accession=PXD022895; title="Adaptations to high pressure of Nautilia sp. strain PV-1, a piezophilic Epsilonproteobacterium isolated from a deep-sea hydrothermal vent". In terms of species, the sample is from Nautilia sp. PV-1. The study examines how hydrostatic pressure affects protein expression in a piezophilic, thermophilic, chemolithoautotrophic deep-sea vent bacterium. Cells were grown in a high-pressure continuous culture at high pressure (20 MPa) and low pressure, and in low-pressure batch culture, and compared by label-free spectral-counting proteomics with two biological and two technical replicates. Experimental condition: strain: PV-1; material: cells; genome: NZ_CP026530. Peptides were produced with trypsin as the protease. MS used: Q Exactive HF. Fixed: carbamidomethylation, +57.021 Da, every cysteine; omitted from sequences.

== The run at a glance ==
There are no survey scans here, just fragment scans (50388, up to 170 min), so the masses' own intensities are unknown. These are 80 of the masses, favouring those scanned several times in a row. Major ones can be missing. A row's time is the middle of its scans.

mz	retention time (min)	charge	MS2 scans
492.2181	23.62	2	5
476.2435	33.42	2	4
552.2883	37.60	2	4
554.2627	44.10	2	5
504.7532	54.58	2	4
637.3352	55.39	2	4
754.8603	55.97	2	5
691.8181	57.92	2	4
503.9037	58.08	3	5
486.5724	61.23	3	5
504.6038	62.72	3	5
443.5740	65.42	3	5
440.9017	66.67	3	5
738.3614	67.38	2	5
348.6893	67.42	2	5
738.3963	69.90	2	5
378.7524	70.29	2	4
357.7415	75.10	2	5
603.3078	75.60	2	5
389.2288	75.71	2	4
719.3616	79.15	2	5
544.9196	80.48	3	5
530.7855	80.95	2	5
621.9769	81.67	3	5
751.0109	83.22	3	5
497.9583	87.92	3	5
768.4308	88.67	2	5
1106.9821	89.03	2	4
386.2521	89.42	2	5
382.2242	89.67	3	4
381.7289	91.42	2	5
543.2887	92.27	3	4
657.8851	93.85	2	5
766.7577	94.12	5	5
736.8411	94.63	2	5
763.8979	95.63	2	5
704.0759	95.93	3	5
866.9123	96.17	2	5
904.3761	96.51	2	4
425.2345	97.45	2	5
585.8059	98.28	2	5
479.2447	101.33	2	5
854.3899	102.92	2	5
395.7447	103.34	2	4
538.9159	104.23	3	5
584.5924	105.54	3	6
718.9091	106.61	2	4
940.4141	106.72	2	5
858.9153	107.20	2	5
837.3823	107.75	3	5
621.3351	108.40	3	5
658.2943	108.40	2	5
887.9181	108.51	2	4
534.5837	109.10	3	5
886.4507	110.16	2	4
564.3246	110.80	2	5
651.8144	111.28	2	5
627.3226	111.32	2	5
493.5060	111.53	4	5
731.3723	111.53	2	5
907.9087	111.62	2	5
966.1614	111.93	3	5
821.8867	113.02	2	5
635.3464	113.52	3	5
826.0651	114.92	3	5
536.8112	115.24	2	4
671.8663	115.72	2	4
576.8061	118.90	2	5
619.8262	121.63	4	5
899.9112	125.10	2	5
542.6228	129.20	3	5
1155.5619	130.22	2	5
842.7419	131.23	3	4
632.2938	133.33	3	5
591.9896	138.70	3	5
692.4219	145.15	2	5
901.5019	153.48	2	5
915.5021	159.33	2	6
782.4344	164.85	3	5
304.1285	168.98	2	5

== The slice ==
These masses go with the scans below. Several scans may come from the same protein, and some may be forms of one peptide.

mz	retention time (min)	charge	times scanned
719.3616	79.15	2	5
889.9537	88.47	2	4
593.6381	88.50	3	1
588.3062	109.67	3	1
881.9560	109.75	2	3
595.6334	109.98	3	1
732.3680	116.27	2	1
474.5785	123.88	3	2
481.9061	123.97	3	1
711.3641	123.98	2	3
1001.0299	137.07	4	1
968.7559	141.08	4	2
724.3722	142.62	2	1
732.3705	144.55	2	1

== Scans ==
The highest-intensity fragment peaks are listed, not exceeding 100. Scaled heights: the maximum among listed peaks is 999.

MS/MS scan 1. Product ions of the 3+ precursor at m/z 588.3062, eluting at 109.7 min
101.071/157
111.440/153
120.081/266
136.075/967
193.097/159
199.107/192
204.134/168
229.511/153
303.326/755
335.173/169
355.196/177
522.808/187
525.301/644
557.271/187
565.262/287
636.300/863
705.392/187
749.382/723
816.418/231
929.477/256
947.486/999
What it could be: {"IPSAVGYQPTLATEMGK": 0.90}
Peaks accounted for: 204.134 is y2; 335.173 is y3; 565.262 is y5; 636.300 is y6; 749.382 is y7; 947.486 is y9; 525.301 is b6; 816.418 is b8; 929.477 is y9-18; 199.107 is PT internal; 355.196 is PSAV internal; 101.071 is imm Q; 136.075 is imm Y

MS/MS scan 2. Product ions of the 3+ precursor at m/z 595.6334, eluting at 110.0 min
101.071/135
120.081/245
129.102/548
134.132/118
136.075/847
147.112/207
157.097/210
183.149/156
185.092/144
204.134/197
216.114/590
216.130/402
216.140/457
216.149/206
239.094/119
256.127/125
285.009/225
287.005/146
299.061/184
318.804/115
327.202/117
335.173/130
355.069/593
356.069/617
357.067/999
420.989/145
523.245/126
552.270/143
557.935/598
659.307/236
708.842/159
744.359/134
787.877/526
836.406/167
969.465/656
Relative to scan 1, the neutral mass is about 21.98 Da heavier. The peaks in common include scan 1's y2 and y3. Shifted by that mass: scan 1's y9 to 969.465.
What it could be: {"IPSAVGYQPTLATEMGK plus a sodium ion in place of a proton (+21.982 Da), site not determined": 0.90}
Peaks accounted for: 147.112 is y1; 204.134 is y2; 335.173 is y3; 969.465 is y9; 659.307 is y12(2+); 708.842 is y13(2+); 744.359 is y14(2+); 787.877 is y15(2+); 836.406 is y16(2+); 557.935 is y16(3+); 129.102 is y1-18; 183.149 is a2; 256.127 is PSA internal; 101.071 is imm Q; 136.075 is imm Y

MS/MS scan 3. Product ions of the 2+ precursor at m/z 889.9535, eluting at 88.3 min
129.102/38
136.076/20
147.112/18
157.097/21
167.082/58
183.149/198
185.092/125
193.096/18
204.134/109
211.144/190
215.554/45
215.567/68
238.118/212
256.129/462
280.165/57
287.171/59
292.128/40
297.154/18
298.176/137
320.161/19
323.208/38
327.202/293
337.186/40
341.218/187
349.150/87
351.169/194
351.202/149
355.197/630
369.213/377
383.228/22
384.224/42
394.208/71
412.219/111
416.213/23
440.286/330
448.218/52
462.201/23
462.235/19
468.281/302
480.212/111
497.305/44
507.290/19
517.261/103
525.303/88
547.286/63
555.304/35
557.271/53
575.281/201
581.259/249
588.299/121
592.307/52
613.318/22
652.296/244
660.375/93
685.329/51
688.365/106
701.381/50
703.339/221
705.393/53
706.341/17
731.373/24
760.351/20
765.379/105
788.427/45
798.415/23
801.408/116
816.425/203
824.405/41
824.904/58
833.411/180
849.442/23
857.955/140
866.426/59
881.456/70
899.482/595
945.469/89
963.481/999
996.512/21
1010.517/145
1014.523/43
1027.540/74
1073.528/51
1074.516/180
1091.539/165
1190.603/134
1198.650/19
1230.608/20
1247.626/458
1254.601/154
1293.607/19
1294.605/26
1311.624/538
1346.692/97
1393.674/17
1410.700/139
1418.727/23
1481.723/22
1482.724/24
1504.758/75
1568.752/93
Relative to scan 1, the neutral mass is about 16.00 Da heavier. The peaks in common include scan 1's b6, b8 and y2. Shifted by that mass: scan 1's y3 to 351.169, y5 to 581.259, y6 to 652.296, y7 to 765.379, y9 to 963.481.
What it could be: {"IPSAVGYQPTLATEM[Oxidation]GK": 0.99}
Peaks accounted for: 147.112 is y1; 204.134 is y2; 351.169 is y3; 480.212 is y4; 581.259 is y5; 652.296 is y6; 765.379 is y7; 866.426 is y8; 963.481 is y9; 1091.539 is y10; 1254.601 is y11; 1311.624 is y12; 1410.700 is y13; 1481.723 is y14; 1568.752 is y15; 833.411 is y16(2+); 211.144 is b2; 298.176 is b3; 369.213 is b4; 468.281 is b5; 525.303 is b6; 688.365 is b7; 816.425 is b8; 1014.523 is b10; 1198.650 is b12; 129.102 is y1-18; 287.171 is y3-64; 416.213 is y4-64; 462.201 is y4-18; 517.261 is y5-64; 588.299 is y6-64; 701.381 is y7-64; 899.482 is y9-64; 945.469 is y9-18; 1027.540 is y10-64; 1073.528 is y10-18; 1074.516 is y10-17; 1190.603 is y11-64; 1247.626 is y12-64; 1293.607 is y12-18; 1294.605 is y12-17; 1346.692 is y13-64; 1393.674 is y13-17; 1504.758 is y15-64; 801.408 is y16-64(2+); 824.405 is y16-18(2+); 824.904 is y16-17(2+); 280.165 is b3-18; 351.202 is b4-18; 507.290 is b6-18; 798.415 is b8-18; 996.512 is b10-18; 183.149 is a2; 341.218 is a4; 440.286 is a5; 497.305 is a6; 660.375 is a7; 788.427 is a8; 857.955 is prec-64(2+); 157.097 is VG internal; 167.082 is PS-18 internal; 185.092 is PS internal; 238.118 is PSA-18 internal; 256.129 is PSA internal; 292.128 is YQ internal; 320.161 is VGY internal; 349.150 is GYQ internal; 355.197 is PSAV internal; 383.228 is PTLA internal; 412.219 is PSAVG internal; 448.218 is VGYQ internal; 575.281 is PSAVGY internal; 613.318 is PTLATE internal; 136.076 is imm Y; 1482.724 is y14 13C

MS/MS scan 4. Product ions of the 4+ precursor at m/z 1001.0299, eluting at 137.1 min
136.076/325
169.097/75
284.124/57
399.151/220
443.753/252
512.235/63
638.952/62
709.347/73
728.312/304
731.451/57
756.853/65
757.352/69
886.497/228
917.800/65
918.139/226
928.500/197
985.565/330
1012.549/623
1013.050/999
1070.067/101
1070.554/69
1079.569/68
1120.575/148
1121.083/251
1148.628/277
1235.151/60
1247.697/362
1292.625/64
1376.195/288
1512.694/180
What it could be: {"KGSITSIQAVYVPADDLTDPAPASVFAHLDSTTVLNRK selected as M+3": 0.60}
Peaks accounted for: 928.500 is y17(2+); 1012.549 is y19(2+); 1070.067 is y20(2+); 1376.195 is y26(2+); 917.800 is y26(3+); 886.497 is b9; 443.753 is b9(2+); 985.565 is b10; 1148.628 is b11; 1247.697 is b12; 1120.575 is b22(2+); 169.097 is b2-17; 284.124 is PAD internal; 399.151 is PADD internal; 512.235 is PADDL internal; 136.076 is imm Y; 918.139 is y26(3+) 13C; 1013.050 is y19(2+) 13C; 1121.083 is b22(2+) 13C

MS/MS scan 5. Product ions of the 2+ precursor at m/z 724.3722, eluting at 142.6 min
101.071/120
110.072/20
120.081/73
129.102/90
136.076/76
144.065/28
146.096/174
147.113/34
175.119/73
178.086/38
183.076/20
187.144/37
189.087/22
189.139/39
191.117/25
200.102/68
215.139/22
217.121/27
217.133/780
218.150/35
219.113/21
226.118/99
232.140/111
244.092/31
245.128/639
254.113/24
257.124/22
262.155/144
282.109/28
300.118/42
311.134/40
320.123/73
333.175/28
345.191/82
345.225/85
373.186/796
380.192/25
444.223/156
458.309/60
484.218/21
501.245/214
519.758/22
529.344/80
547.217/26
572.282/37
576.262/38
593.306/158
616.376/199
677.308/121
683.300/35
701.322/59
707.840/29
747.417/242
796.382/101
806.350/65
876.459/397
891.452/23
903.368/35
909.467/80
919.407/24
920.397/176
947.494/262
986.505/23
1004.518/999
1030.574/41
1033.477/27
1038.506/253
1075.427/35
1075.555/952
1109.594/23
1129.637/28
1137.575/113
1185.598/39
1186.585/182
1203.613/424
What it could be: {"[Delta:H(2)C(2)]-FAQAGAEMSALLGR": 0.85}
Peaks accounted for: 175.119 is y1; 232.140 is y2; 345.225 is y3; 458.309 is y4; 529.344 is y5; 616.376 is y6; 747.417 is y7; 876.459 is y8; 947.494 is y9; 1004.518 is y10; 1075.555 is y11; 1203.613 is y12; 245.128 is b2; 373.186 is b3; 444.223 is b4; 501.245 is b5; 572.282 is b6; 701.322 is b7; 986.505 is y10-18; 1185.598 is y12-18; 1186.585 is y12-17; 593.306 is y12-18(2+); 484.218 is b5-17; 146.096 is a1; 217.133 is a2; 345.191 is a3; 200.102 is AQ internal; 257.124 is QAG internal; 101.071 is imm Q; 120.081 is imm F

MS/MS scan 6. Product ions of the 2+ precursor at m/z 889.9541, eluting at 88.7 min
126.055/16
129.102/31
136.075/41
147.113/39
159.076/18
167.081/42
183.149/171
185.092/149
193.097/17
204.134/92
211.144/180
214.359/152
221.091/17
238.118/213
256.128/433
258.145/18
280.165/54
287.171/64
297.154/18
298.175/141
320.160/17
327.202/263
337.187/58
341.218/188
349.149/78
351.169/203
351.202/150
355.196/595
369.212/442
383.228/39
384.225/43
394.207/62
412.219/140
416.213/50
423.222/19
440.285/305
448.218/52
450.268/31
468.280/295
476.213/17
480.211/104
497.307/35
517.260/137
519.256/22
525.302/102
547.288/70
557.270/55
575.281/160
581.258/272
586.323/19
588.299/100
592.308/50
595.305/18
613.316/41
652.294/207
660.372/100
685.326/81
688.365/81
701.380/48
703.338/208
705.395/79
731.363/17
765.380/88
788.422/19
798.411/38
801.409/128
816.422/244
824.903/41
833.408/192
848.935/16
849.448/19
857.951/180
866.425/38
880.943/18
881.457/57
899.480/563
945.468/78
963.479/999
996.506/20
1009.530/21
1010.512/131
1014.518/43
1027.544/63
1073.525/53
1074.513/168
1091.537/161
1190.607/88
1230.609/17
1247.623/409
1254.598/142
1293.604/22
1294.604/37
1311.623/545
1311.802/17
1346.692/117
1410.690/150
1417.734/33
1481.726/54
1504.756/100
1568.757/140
Same precursor as scan 3 and at about the same time. Recurring here: that scan's y9, y10, y11, y12, y13, y14, y15 and y16(2+).
What it could be: {"IPSAVGYQPTLATEM[Oxidation]GK": 0.99}
Peaks accounted for: 147.113 is y1; 204.134 is y2; 351.169 is y3; 480.211 is y4; 581.258 is y5; 652.294 is y6; 765.380 is y7; 866.425 is y8; 963.479 is y9; 1091.537 is y10; 1254.598 is y11; 1311.623 is y12; 1410.690 is y13; 1481.726 is y14; 1568.757 is y15; 833.408 is y16(2+); 211.144 is b2; 298.175 is b3; 369.212 is b4; 468.280 is b5; 525.302 is b6; 688.365 is b7; 816.422 is b8; 1014.518 is b10; 129.102 is y1-18; 287.171 is y3-64; 416.213 is y4-64; 517.260 is y5-64; 588.299 is y6-64; 701.380 is y7-64; 899.480 is y9-64; 945.468 is y9-18; 1027.544 is y10-64; 1073.525 is y10-18; 1074.513 is y10-17; 1190.607 is y11-64; 1247.623 is y12-64; 1293.604 is y12-18; 1294.604 is y12-17; 1346.692 is y13-64; 1417.734 is y14-64; 1504.756 is y15-64; 801.409 is y16-64(2+); 824.903 is y16-17(2+); 280.165 is b3-18; 351.202 is b4-18; 450.268 is b5-18; 798.411 is b8-18; 996.506 is b10-18; 183.149 is a2; 341.218 is a4; 440.285 is a5; 497.307 is a6; 660.372 is a7; 857.951 is prec-64(2+); 880.943 is prec-18(2+); 159.076 is SA internal; 167.081 is PS-18 internal; 185.092 is PS internal; 193.097 is GY-28 internal; 221.091 is GY internal; 238.118 is PSA-18 internal; 256.128 is PSA internal; 258.145 is SAV internal; 320.160 is VGY internal; 349.149 is GYQ internal; 355.196 is PSAV internal; 383.228 is PTLA internal; 412.219 is PSAVG internal; 448.218 is VGYQ internal; 575.281 is PSAVGY internal; 613.316 is PTLATE internal; 136.075 is imm Y

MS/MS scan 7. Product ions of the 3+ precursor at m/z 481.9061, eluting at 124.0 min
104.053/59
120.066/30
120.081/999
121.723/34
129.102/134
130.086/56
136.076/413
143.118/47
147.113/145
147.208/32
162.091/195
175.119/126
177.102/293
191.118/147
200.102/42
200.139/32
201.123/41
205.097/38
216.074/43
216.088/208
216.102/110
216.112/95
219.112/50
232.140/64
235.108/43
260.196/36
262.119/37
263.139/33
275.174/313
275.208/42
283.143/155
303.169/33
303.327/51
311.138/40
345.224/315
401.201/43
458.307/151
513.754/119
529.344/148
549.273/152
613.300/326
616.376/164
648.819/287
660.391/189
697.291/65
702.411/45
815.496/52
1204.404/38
Relative to scan 5, this peptide measures about 4.03 Da lighter. Recurring here: scan 5's y1, y2, y3, y4, y5 and y6. Shifted by that mass: scan 5's b7 to 697.291.
What it could be: {"FAQAGAEMSALLGR and a sodium ion in place of a proton (+21.982 Da), position not fixed by the fragments": 0.90}
Peaks accounted for: 175.119 is y1; 232.140 is y2; 345.224 is y3; 458.307 is y4; 529.344 is y5; 616.376 is y6; 513.754 is y10(2+); 549.273 is y11(2+); 613.300 is y12(2+); 648.819 is y13(2+); 219.112 is b2; 697.291 is b7; 191.118 is a2; 200.102 is AQ internal; 104.053 is imm M; 120.081 is imm F

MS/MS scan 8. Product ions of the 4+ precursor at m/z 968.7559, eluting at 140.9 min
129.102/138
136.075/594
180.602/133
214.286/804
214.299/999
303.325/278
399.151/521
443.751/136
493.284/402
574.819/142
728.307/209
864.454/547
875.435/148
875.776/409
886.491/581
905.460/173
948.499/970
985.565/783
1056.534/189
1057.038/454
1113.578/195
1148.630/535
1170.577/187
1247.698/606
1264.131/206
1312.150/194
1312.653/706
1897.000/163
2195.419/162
What it could be: {"KGSITSIQAVYVPADDLTDPAPASVFAHLDSTTVLNR selected as M+2": 0.90}
Peaks accounted for: 905.460 is y8; 864.454 is y16(2+); 948.499 is y18(2+); 1056.534 is y20(2+); 1170.577 is y22(2+); 1312.150 is y25(2+); 886.491 is b9; 443.751 is b9(2+); 985.565 is b10; 493.284 is b10(2+); 1148.630 is b11; 574.819 is b11(2+); 1247.698 is b12; 399.151 is PADD internal; 136.075 is imm Y; 1057.038 is y20(2+) 13C; 1312.653 is y25(2+) 13C

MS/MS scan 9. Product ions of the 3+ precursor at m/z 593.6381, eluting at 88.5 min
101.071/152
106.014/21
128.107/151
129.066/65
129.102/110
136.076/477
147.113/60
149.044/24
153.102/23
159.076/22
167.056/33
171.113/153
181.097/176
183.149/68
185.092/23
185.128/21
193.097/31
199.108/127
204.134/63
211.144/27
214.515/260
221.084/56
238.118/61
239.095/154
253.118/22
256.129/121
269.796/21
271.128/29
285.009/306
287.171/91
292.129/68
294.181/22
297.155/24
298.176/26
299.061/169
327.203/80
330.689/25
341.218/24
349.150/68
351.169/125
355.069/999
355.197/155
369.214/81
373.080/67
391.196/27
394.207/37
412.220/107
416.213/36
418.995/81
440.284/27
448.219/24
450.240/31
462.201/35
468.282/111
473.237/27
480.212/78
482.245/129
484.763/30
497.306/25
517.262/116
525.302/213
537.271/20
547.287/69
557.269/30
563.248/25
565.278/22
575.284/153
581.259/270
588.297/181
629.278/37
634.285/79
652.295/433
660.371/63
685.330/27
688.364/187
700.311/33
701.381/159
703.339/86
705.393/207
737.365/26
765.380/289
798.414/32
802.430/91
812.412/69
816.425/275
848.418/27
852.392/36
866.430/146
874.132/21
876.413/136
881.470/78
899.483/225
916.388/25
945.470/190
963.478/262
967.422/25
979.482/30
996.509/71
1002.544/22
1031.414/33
Same neutral mass as scan 3, in a different charge state and at about the same time. Recurring here: that scan's y2, y3, y4, y5, y6, y7, y8 and y9.
What it could be: {"IPSAVGYQPTLATEM[Oxidation]GK": 0.99}
Peaks accounted for: 147.113 is y1; 204.134 is y2; 351.169 is y3; 480.212 is y4; 581.259 is y5; 652.295 is y6; 765.380 is y7; 866.430 is y8; 963.478 is y9; 482.245 is y9(2+); 211.144 is b2; 298.176 is b3; 369.214 is b4; 468.282 is b5; 525.302 is b6; 688.364 is b7; 816.425 is b8; 129.102 is y1-18; 287.171 is y3-64; 416.213 is y4-64; 462.201 is y4-18; 517.262 is y5-64; 563.248 is y5-18; 588.297 is y6-64; 634.285 is y6-18; 701.381 is y7-64; 802.430 is y8-64; 848.418 is y8-18; 899.483 is y9-64; 945.470 is y9-18; 473.237 is y9-18(2+); 537.271 is y10-18(2+); 798.414 is b8-18; 996.509 is b10-18; 183.149 is a2; 341.218 is a4; 440.284 is a5; 497.306 is a6; 660.371 is a7; 238.118 is PSA-18 internal; 256.129 is PSA internal; 349.150 is GYQ internal; 355.197 is PSAV internal; 391.196 is AVGY internal; 412.220 is PSAVG internal; 448.219 is VGYQ internal; 575.284 is PSAVGY internal; 101.071 is imm Q; 136.076 is imm Y

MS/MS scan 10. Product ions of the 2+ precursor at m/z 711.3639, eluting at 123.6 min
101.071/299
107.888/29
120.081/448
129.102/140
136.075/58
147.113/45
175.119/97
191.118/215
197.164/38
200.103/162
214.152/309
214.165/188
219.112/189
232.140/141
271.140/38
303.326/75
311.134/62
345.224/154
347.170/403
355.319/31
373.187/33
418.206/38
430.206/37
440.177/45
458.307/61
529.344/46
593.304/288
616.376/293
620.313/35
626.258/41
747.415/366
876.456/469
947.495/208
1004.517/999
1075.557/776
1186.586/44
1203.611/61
Compared with scan 7, this peptide measures about 21.98 Da lighter. The peaks in common include that scan's b2, y1, y2, y3, y4, y5 and y6.
What it could be: {"FAQAGAEMSALLGR": 0.99}
Peaks accounted for: 175.119 is y1; 232.140 is y2; 345.224 is y3; 458.307 is y4; 529.344 is y5; 616.376 is y6; 747.415 is y7; 876.456 is y8; 947.495 is y9; 1004.517 is y10; 1075.557 is y11; 1203.611 is y12; 219.112 is b2; 347.170 is b3; 418.206 is b4; 1186.586 is y12-17; 593.304 is y12-18(2+); 191.118 is a2; 200.103 is AQ internal; 271.140 is AQA internal; 101.071 is imm Q; 120.081 is imm F

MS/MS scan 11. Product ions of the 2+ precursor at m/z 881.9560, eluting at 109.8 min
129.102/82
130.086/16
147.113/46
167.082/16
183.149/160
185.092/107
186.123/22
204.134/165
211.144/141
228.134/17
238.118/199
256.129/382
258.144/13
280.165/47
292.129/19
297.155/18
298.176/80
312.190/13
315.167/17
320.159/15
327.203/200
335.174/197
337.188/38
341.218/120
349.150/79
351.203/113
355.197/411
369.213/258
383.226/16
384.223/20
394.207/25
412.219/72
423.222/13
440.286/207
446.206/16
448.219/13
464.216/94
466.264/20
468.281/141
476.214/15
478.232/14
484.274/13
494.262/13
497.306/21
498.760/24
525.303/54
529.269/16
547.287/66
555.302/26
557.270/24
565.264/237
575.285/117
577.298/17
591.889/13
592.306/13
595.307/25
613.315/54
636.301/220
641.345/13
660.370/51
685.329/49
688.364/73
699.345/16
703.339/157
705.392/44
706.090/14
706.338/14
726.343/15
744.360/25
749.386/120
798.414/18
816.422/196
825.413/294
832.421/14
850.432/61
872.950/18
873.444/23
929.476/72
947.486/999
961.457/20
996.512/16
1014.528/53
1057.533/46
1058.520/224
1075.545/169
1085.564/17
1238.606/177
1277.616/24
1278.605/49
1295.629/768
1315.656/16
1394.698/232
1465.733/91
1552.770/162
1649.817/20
The same neutral mass as scan 1, in a different charge state and at about the same time. Shared peaks include scan 1's b6, b8, y2, y3, y5, y6, y7 and y9.
What it could be: {"IPSAVGYQPTLATEMGK": 0.99}
Peaks accounted for: 147.113 is y1; 204.134 is y2; 335.174 is y3; 464.216 is y4; 565.264 is y5; 636.301 is y6; 749.386 is y7; 850.432 is y8; 947.486 is y9; 1075.545 is y10; 1238.606 is y11; 1295.629 is y12; 1394.698 is y13; 1465.733 is y14; 1552.770 is y15; 1649.817 is y16; 825.413 is y16(2+); 211.144 is b2; 298.176 is b3; 369.213 is b4; 468.281 is b5; 525.303 is b6; 688.364 is b7; 816.422 is b8; 1014.528 is b10; 129.102 is y1-18; 130.086 is y1-17; 186.123 is y2-18; 446.206 is y4-18; 832.421 is y8-18; 929.476 is y9-18; 1057.533 is y10-18; 1058.520 is y10-17; 529.269 is y10-18(2+); 1277.616 is y12-18; 1278.605 is y12-17; 280.165 is b3-18; 351.203 is b4-18; 798.414 is b8-18; 996.512 is b10-18; 183.149 is a2; 341.218 is a4; 440.286 is a5; 497.306 is a6; 660.370 is a7; 872.950 is prec-18(2+); 873.444 is prec-17(2+); 167.082 is PS-18 internal; 185.092 is PS internal; 228.134 is AVG internal; 238.118 is PSA-18 internal; 256.129 is PSA internal; 258.144 is SAV internal; 292.129 is YQ internal; 312.190 is PTL internal; 315.167 is SAVG internal; 320.159 is VGY internal; 349.150 is GYQ internal; 355.197 is PSAV internal; 383.226 is PTLA internal; 412.219 is PSAVG internal; 448.219 is VGYQ internal; 484.274 is PTLAT internal; 575.285 is PSAVGY internal; 613.315 is PTLATE internal

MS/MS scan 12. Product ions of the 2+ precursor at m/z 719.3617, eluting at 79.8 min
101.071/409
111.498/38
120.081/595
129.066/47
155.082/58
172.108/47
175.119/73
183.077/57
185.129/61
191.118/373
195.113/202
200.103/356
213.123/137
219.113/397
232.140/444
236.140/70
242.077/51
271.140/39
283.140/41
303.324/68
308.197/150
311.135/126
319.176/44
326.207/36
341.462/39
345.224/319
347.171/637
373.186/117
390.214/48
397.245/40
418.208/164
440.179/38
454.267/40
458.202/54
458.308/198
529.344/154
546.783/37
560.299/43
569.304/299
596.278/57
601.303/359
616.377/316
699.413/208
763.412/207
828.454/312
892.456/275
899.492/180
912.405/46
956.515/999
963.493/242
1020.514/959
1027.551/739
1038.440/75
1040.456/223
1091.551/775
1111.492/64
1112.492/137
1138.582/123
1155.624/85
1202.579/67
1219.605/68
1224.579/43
Relative to scan 10, this peptide measures about 16.00 Da heavier. Shared peaks include scan 10's b3, b4, y1, y2, y3, y4, y5 and y6. Moved by the same mass: that scan's y7 to 763.412, y8 to 892.456, y9 to 963.493, y10 to 1020.514, y11 to 1091.551.
What it could be: {"FAQAGAEM[Oxidation]SALLGR": 0.99}
Peaks accounted for: 175.119 is y1; 232.140 is y2; 345.224 is y3; 458.308 is y4; 529.344 is y5; 616.377 is y6; 763.412 is y7; 892.456 is y8; 963.493 is y9; 1020.514 is y10; 1091.551 is y11; 1219.605 is y12; 219.113 is b2; 347.171 is b3; 418.208 is b4; 699.413 is y7-64; 828.454 is y8-64; 899.492 is y9-64; 956.515 is y10-64; 1027.551 is y11-64; 1202.579 is y12-17; 601.303 is y12-18(2+); 458.202 is b5-17; 191.118 is a2; 319.176 is a3; 390.214 is a4; 129.066 is AG internal; 172.108 is AQ-28 internal; 185.129 is AL internal; 200.103 is AQ internal; 271.140 is AQA internal; 101.071 is imm Q; 120.081 is imm F

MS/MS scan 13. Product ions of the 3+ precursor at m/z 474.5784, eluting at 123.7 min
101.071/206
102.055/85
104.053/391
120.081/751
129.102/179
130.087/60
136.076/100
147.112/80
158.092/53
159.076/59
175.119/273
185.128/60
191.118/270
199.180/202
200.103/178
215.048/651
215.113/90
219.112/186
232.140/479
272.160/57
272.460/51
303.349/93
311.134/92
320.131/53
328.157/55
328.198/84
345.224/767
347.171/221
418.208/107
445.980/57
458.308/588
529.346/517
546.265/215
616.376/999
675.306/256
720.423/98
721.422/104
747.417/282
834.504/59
Same neutral mass as scan 10, in a different charge state and at about the same time. Shared peaks include scan 10's b4, y1, y2, y3, y4, y5, y6 and y7.
What it could be: {"FAQAGAEMSALLGR": 0.99}
Peaks accounted for: 175.119 is y1; 232.140 is y2; 345.224 is y3; 458.308 is y4; 529.346 is y5; 616.376 is y6; 747.417 is y7; 219.112 is b2; 347.171 is b3; 418.208 is b4; 546.265 is b6; 675.306 is b7; 158.092 is y1-17; 215.113 is y2-17; 328.198 is y3-17; 191.118 is a2; 159.076 is SA internal; 185.128 is AL internal; 200.103 is AQ internal; 272.160 is SAL internal; 101.071 is imm Q; 102.055 is imm E; 104.053 is imm M; 120.081 is imm F

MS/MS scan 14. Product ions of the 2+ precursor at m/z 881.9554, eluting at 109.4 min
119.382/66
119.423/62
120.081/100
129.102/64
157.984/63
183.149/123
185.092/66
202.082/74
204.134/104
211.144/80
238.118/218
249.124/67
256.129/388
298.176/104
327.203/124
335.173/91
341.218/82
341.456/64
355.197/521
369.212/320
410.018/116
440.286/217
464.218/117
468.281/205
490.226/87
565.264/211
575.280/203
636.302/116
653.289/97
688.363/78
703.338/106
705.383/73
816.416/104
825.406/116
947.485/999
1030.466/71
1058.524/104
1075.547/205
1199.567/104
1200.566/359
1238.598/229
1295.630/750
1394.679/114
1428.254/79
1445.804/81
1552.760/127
Same neutral mass as scan 1, at another charge and at about the same time. Recurring here: that scan's b8, y2, y3, y5, y6 and y9.
What it could be: {"IPSAVGYQPTLATEMGK": 0.99}
Peaks accounted for: 204.134 is y2; 335.173 is y3; 464.218 is y4; 565.264 is y5; 636.302 is y6; 947.485 is y9; 1075.547 is y10; 1238.598 is y11; 1295.630 is y12; 1394.679 is y13; 1552.760 is y15; 825.406 is y16(2+); 211.144 is b2; 298.176 is b3; 369.212 is b4; 468.281 is b5; 688.363 is b7; 816.416 is b8; 129.102 is y1-18; 1058.524 is y10-17; 183.149 is a2; 341.218 is a4; 440.286 is a5; 185.092 is PS internal; 238.118 is PSA-18 internal; 256.129 is PSA internal; 355.197 is PSAV internal; 490.226 is YQPT internal; 575.280 is PSAVGY internal

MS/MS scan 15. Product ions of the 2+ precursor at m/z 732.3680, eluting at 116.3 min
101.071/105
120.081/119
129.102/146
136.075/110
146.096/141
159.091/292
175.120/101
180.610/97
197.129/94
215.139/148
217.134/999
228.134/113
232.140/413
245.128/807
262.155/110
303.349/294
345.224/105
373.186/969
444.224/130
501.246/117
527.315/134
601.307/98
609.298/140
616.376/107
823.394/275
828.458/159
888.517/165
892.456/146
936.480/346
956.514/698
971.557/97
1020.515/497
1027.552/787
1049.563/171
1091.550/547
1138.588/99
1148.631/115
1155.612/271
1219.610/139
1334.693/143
Compared with scan 5, this peptide measures about 15.99 Da heavier. Recurring here: scan 5's b2, b3, b4, b5, y1, y2, y3 and y6. Shifted by that mass: scan 5's y8 to 892.456, y10 to 1020.515, y11 to 1091.550, y12 to 1219.610.
What it could be: {"[Delta:H(2)C(2)]-FAQAGAEM[Oxidation]SALLGR": 0.90}
Peaks accounted for: 175.120 is y1; 232.140 is y2; 345.224 is y3; 616.376 is y6; 892.456 is y8; 1020.515 is y10; 1091.550 is y11; 1219.610 is y12; 245.128 is b2; 373.186 is b3; 444.224 is b4; 501.246 is b5; 828.458 is y8-64; 956.514 is y10-64; 1027.552 is y11-64; 1155.612 is y12-64; 601.307 is y12-18(2+); 146.096 is a1; 217.134 is a2; 101.071 is imm Q; 120.081 is imm F

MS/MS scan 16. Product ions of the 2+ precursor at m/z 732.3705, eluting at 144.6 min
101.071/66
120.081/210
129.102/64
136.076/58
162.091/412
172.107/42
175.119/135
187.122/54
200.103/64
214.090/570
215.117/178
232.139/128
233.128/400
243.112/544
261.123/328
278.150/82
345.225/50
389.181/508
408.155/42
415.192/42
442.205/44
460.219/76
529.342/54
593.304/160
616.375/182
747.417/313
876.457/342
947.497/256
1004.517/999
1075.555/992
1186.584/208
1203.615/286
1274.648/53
Against scan 13, the neutral mass is about 42.01 Da heavier. Recurring here: scan 13's y1, y2, y3, y5, y6 and y7. Moved by the same mass: scan 13's b2 to 261.123, b3 to 389.181, b4 to 460.219.
What it could be: {"[Acetyl]-FAQAGAEMSALLGR": 0.85}
Peaks accounted for: 175.119 is y1; 232.139 is y2; 345.225 is y3; 529.342 is y5; 616.375 is y6; 747.417 is y7; 876.457 is y8; 947.497 is y9; 1004.517 is y10; 1075.555 is y11; 1203.615 is y12; 1274.648 is y13; 261.123 is b2; 389.181 is b3; 460.219 is b4; 1186.584 is y12-17; 593.304 is y12-18(2+); 243.112 is b2-18; 442.205 is b4-18; 162.091 is a1; 233.128 is a2; 172.107 is AQ-28 internal; 200.103 is AQ internal; 101.071 is imm Q; 120.081 is imm F

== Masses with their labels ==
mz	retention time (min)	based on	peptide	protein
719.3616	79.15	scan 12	FAQAGAEM[Oxidation]SALLGR	atpD
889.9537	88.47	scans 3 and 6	IPSAVGYQPTLATEM[Oxidation]GK	atpD
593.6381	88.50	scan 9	IPSAVGYQPTLATEM[Oxidation]GK	atpD
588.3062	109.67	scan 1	IPSAVGYQPTLATEMGK	atpD
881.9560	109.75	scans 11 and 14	IPSAVGYQPTLATEMGK	atpD
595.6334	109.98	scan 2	IPSAVGYQPTLATEMGK + a sodium ion in place of a proton (+21.982 Da) (site open)	atpD
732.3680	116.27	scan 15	[Delta:H(2)C(2)]-FAQAGAEM[Oxidation]SALLGR	atpD
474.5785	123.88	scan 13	FAQAGAEMSALLGR	atpD
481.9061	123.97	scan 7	FAQAGAEMSALLGR with a sodium ion in place of a proton (+21.982 Da) (unlocalised)	atpD
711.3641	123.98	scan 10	FAQAGAEMSALLGR	atpD
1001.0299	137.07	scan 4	KGSITSIQAVYVPADDLTDPAPASVFAHLDSTTVLNRK selected as M+3 (uncertain)	atpD, if the peptide is right
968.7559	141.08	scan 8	KGSITSIQAVYVPADDLTDPAPASVFAHLDSTTVLNR selected as M+2	atpD
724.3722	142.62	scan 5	[Delta:H(2)C(2)]-FAQAGAEMSALLGR	atpD
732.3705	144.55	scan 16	[Acetyl]-FAQAGAEMSALLGR	atpD

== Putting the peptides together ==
- Scans 1, 2, 3, 5, 6, 7, 8, 9, 10, 11, 12, 13, 14, 15 and 16: 3 peptides of ATP synthase subunit beta (atpD, B9L7Y7, Nautilia profundicola). These scans cover residues 252-282 and 292-328 of its 468 residues. Scan 4 may belong here too.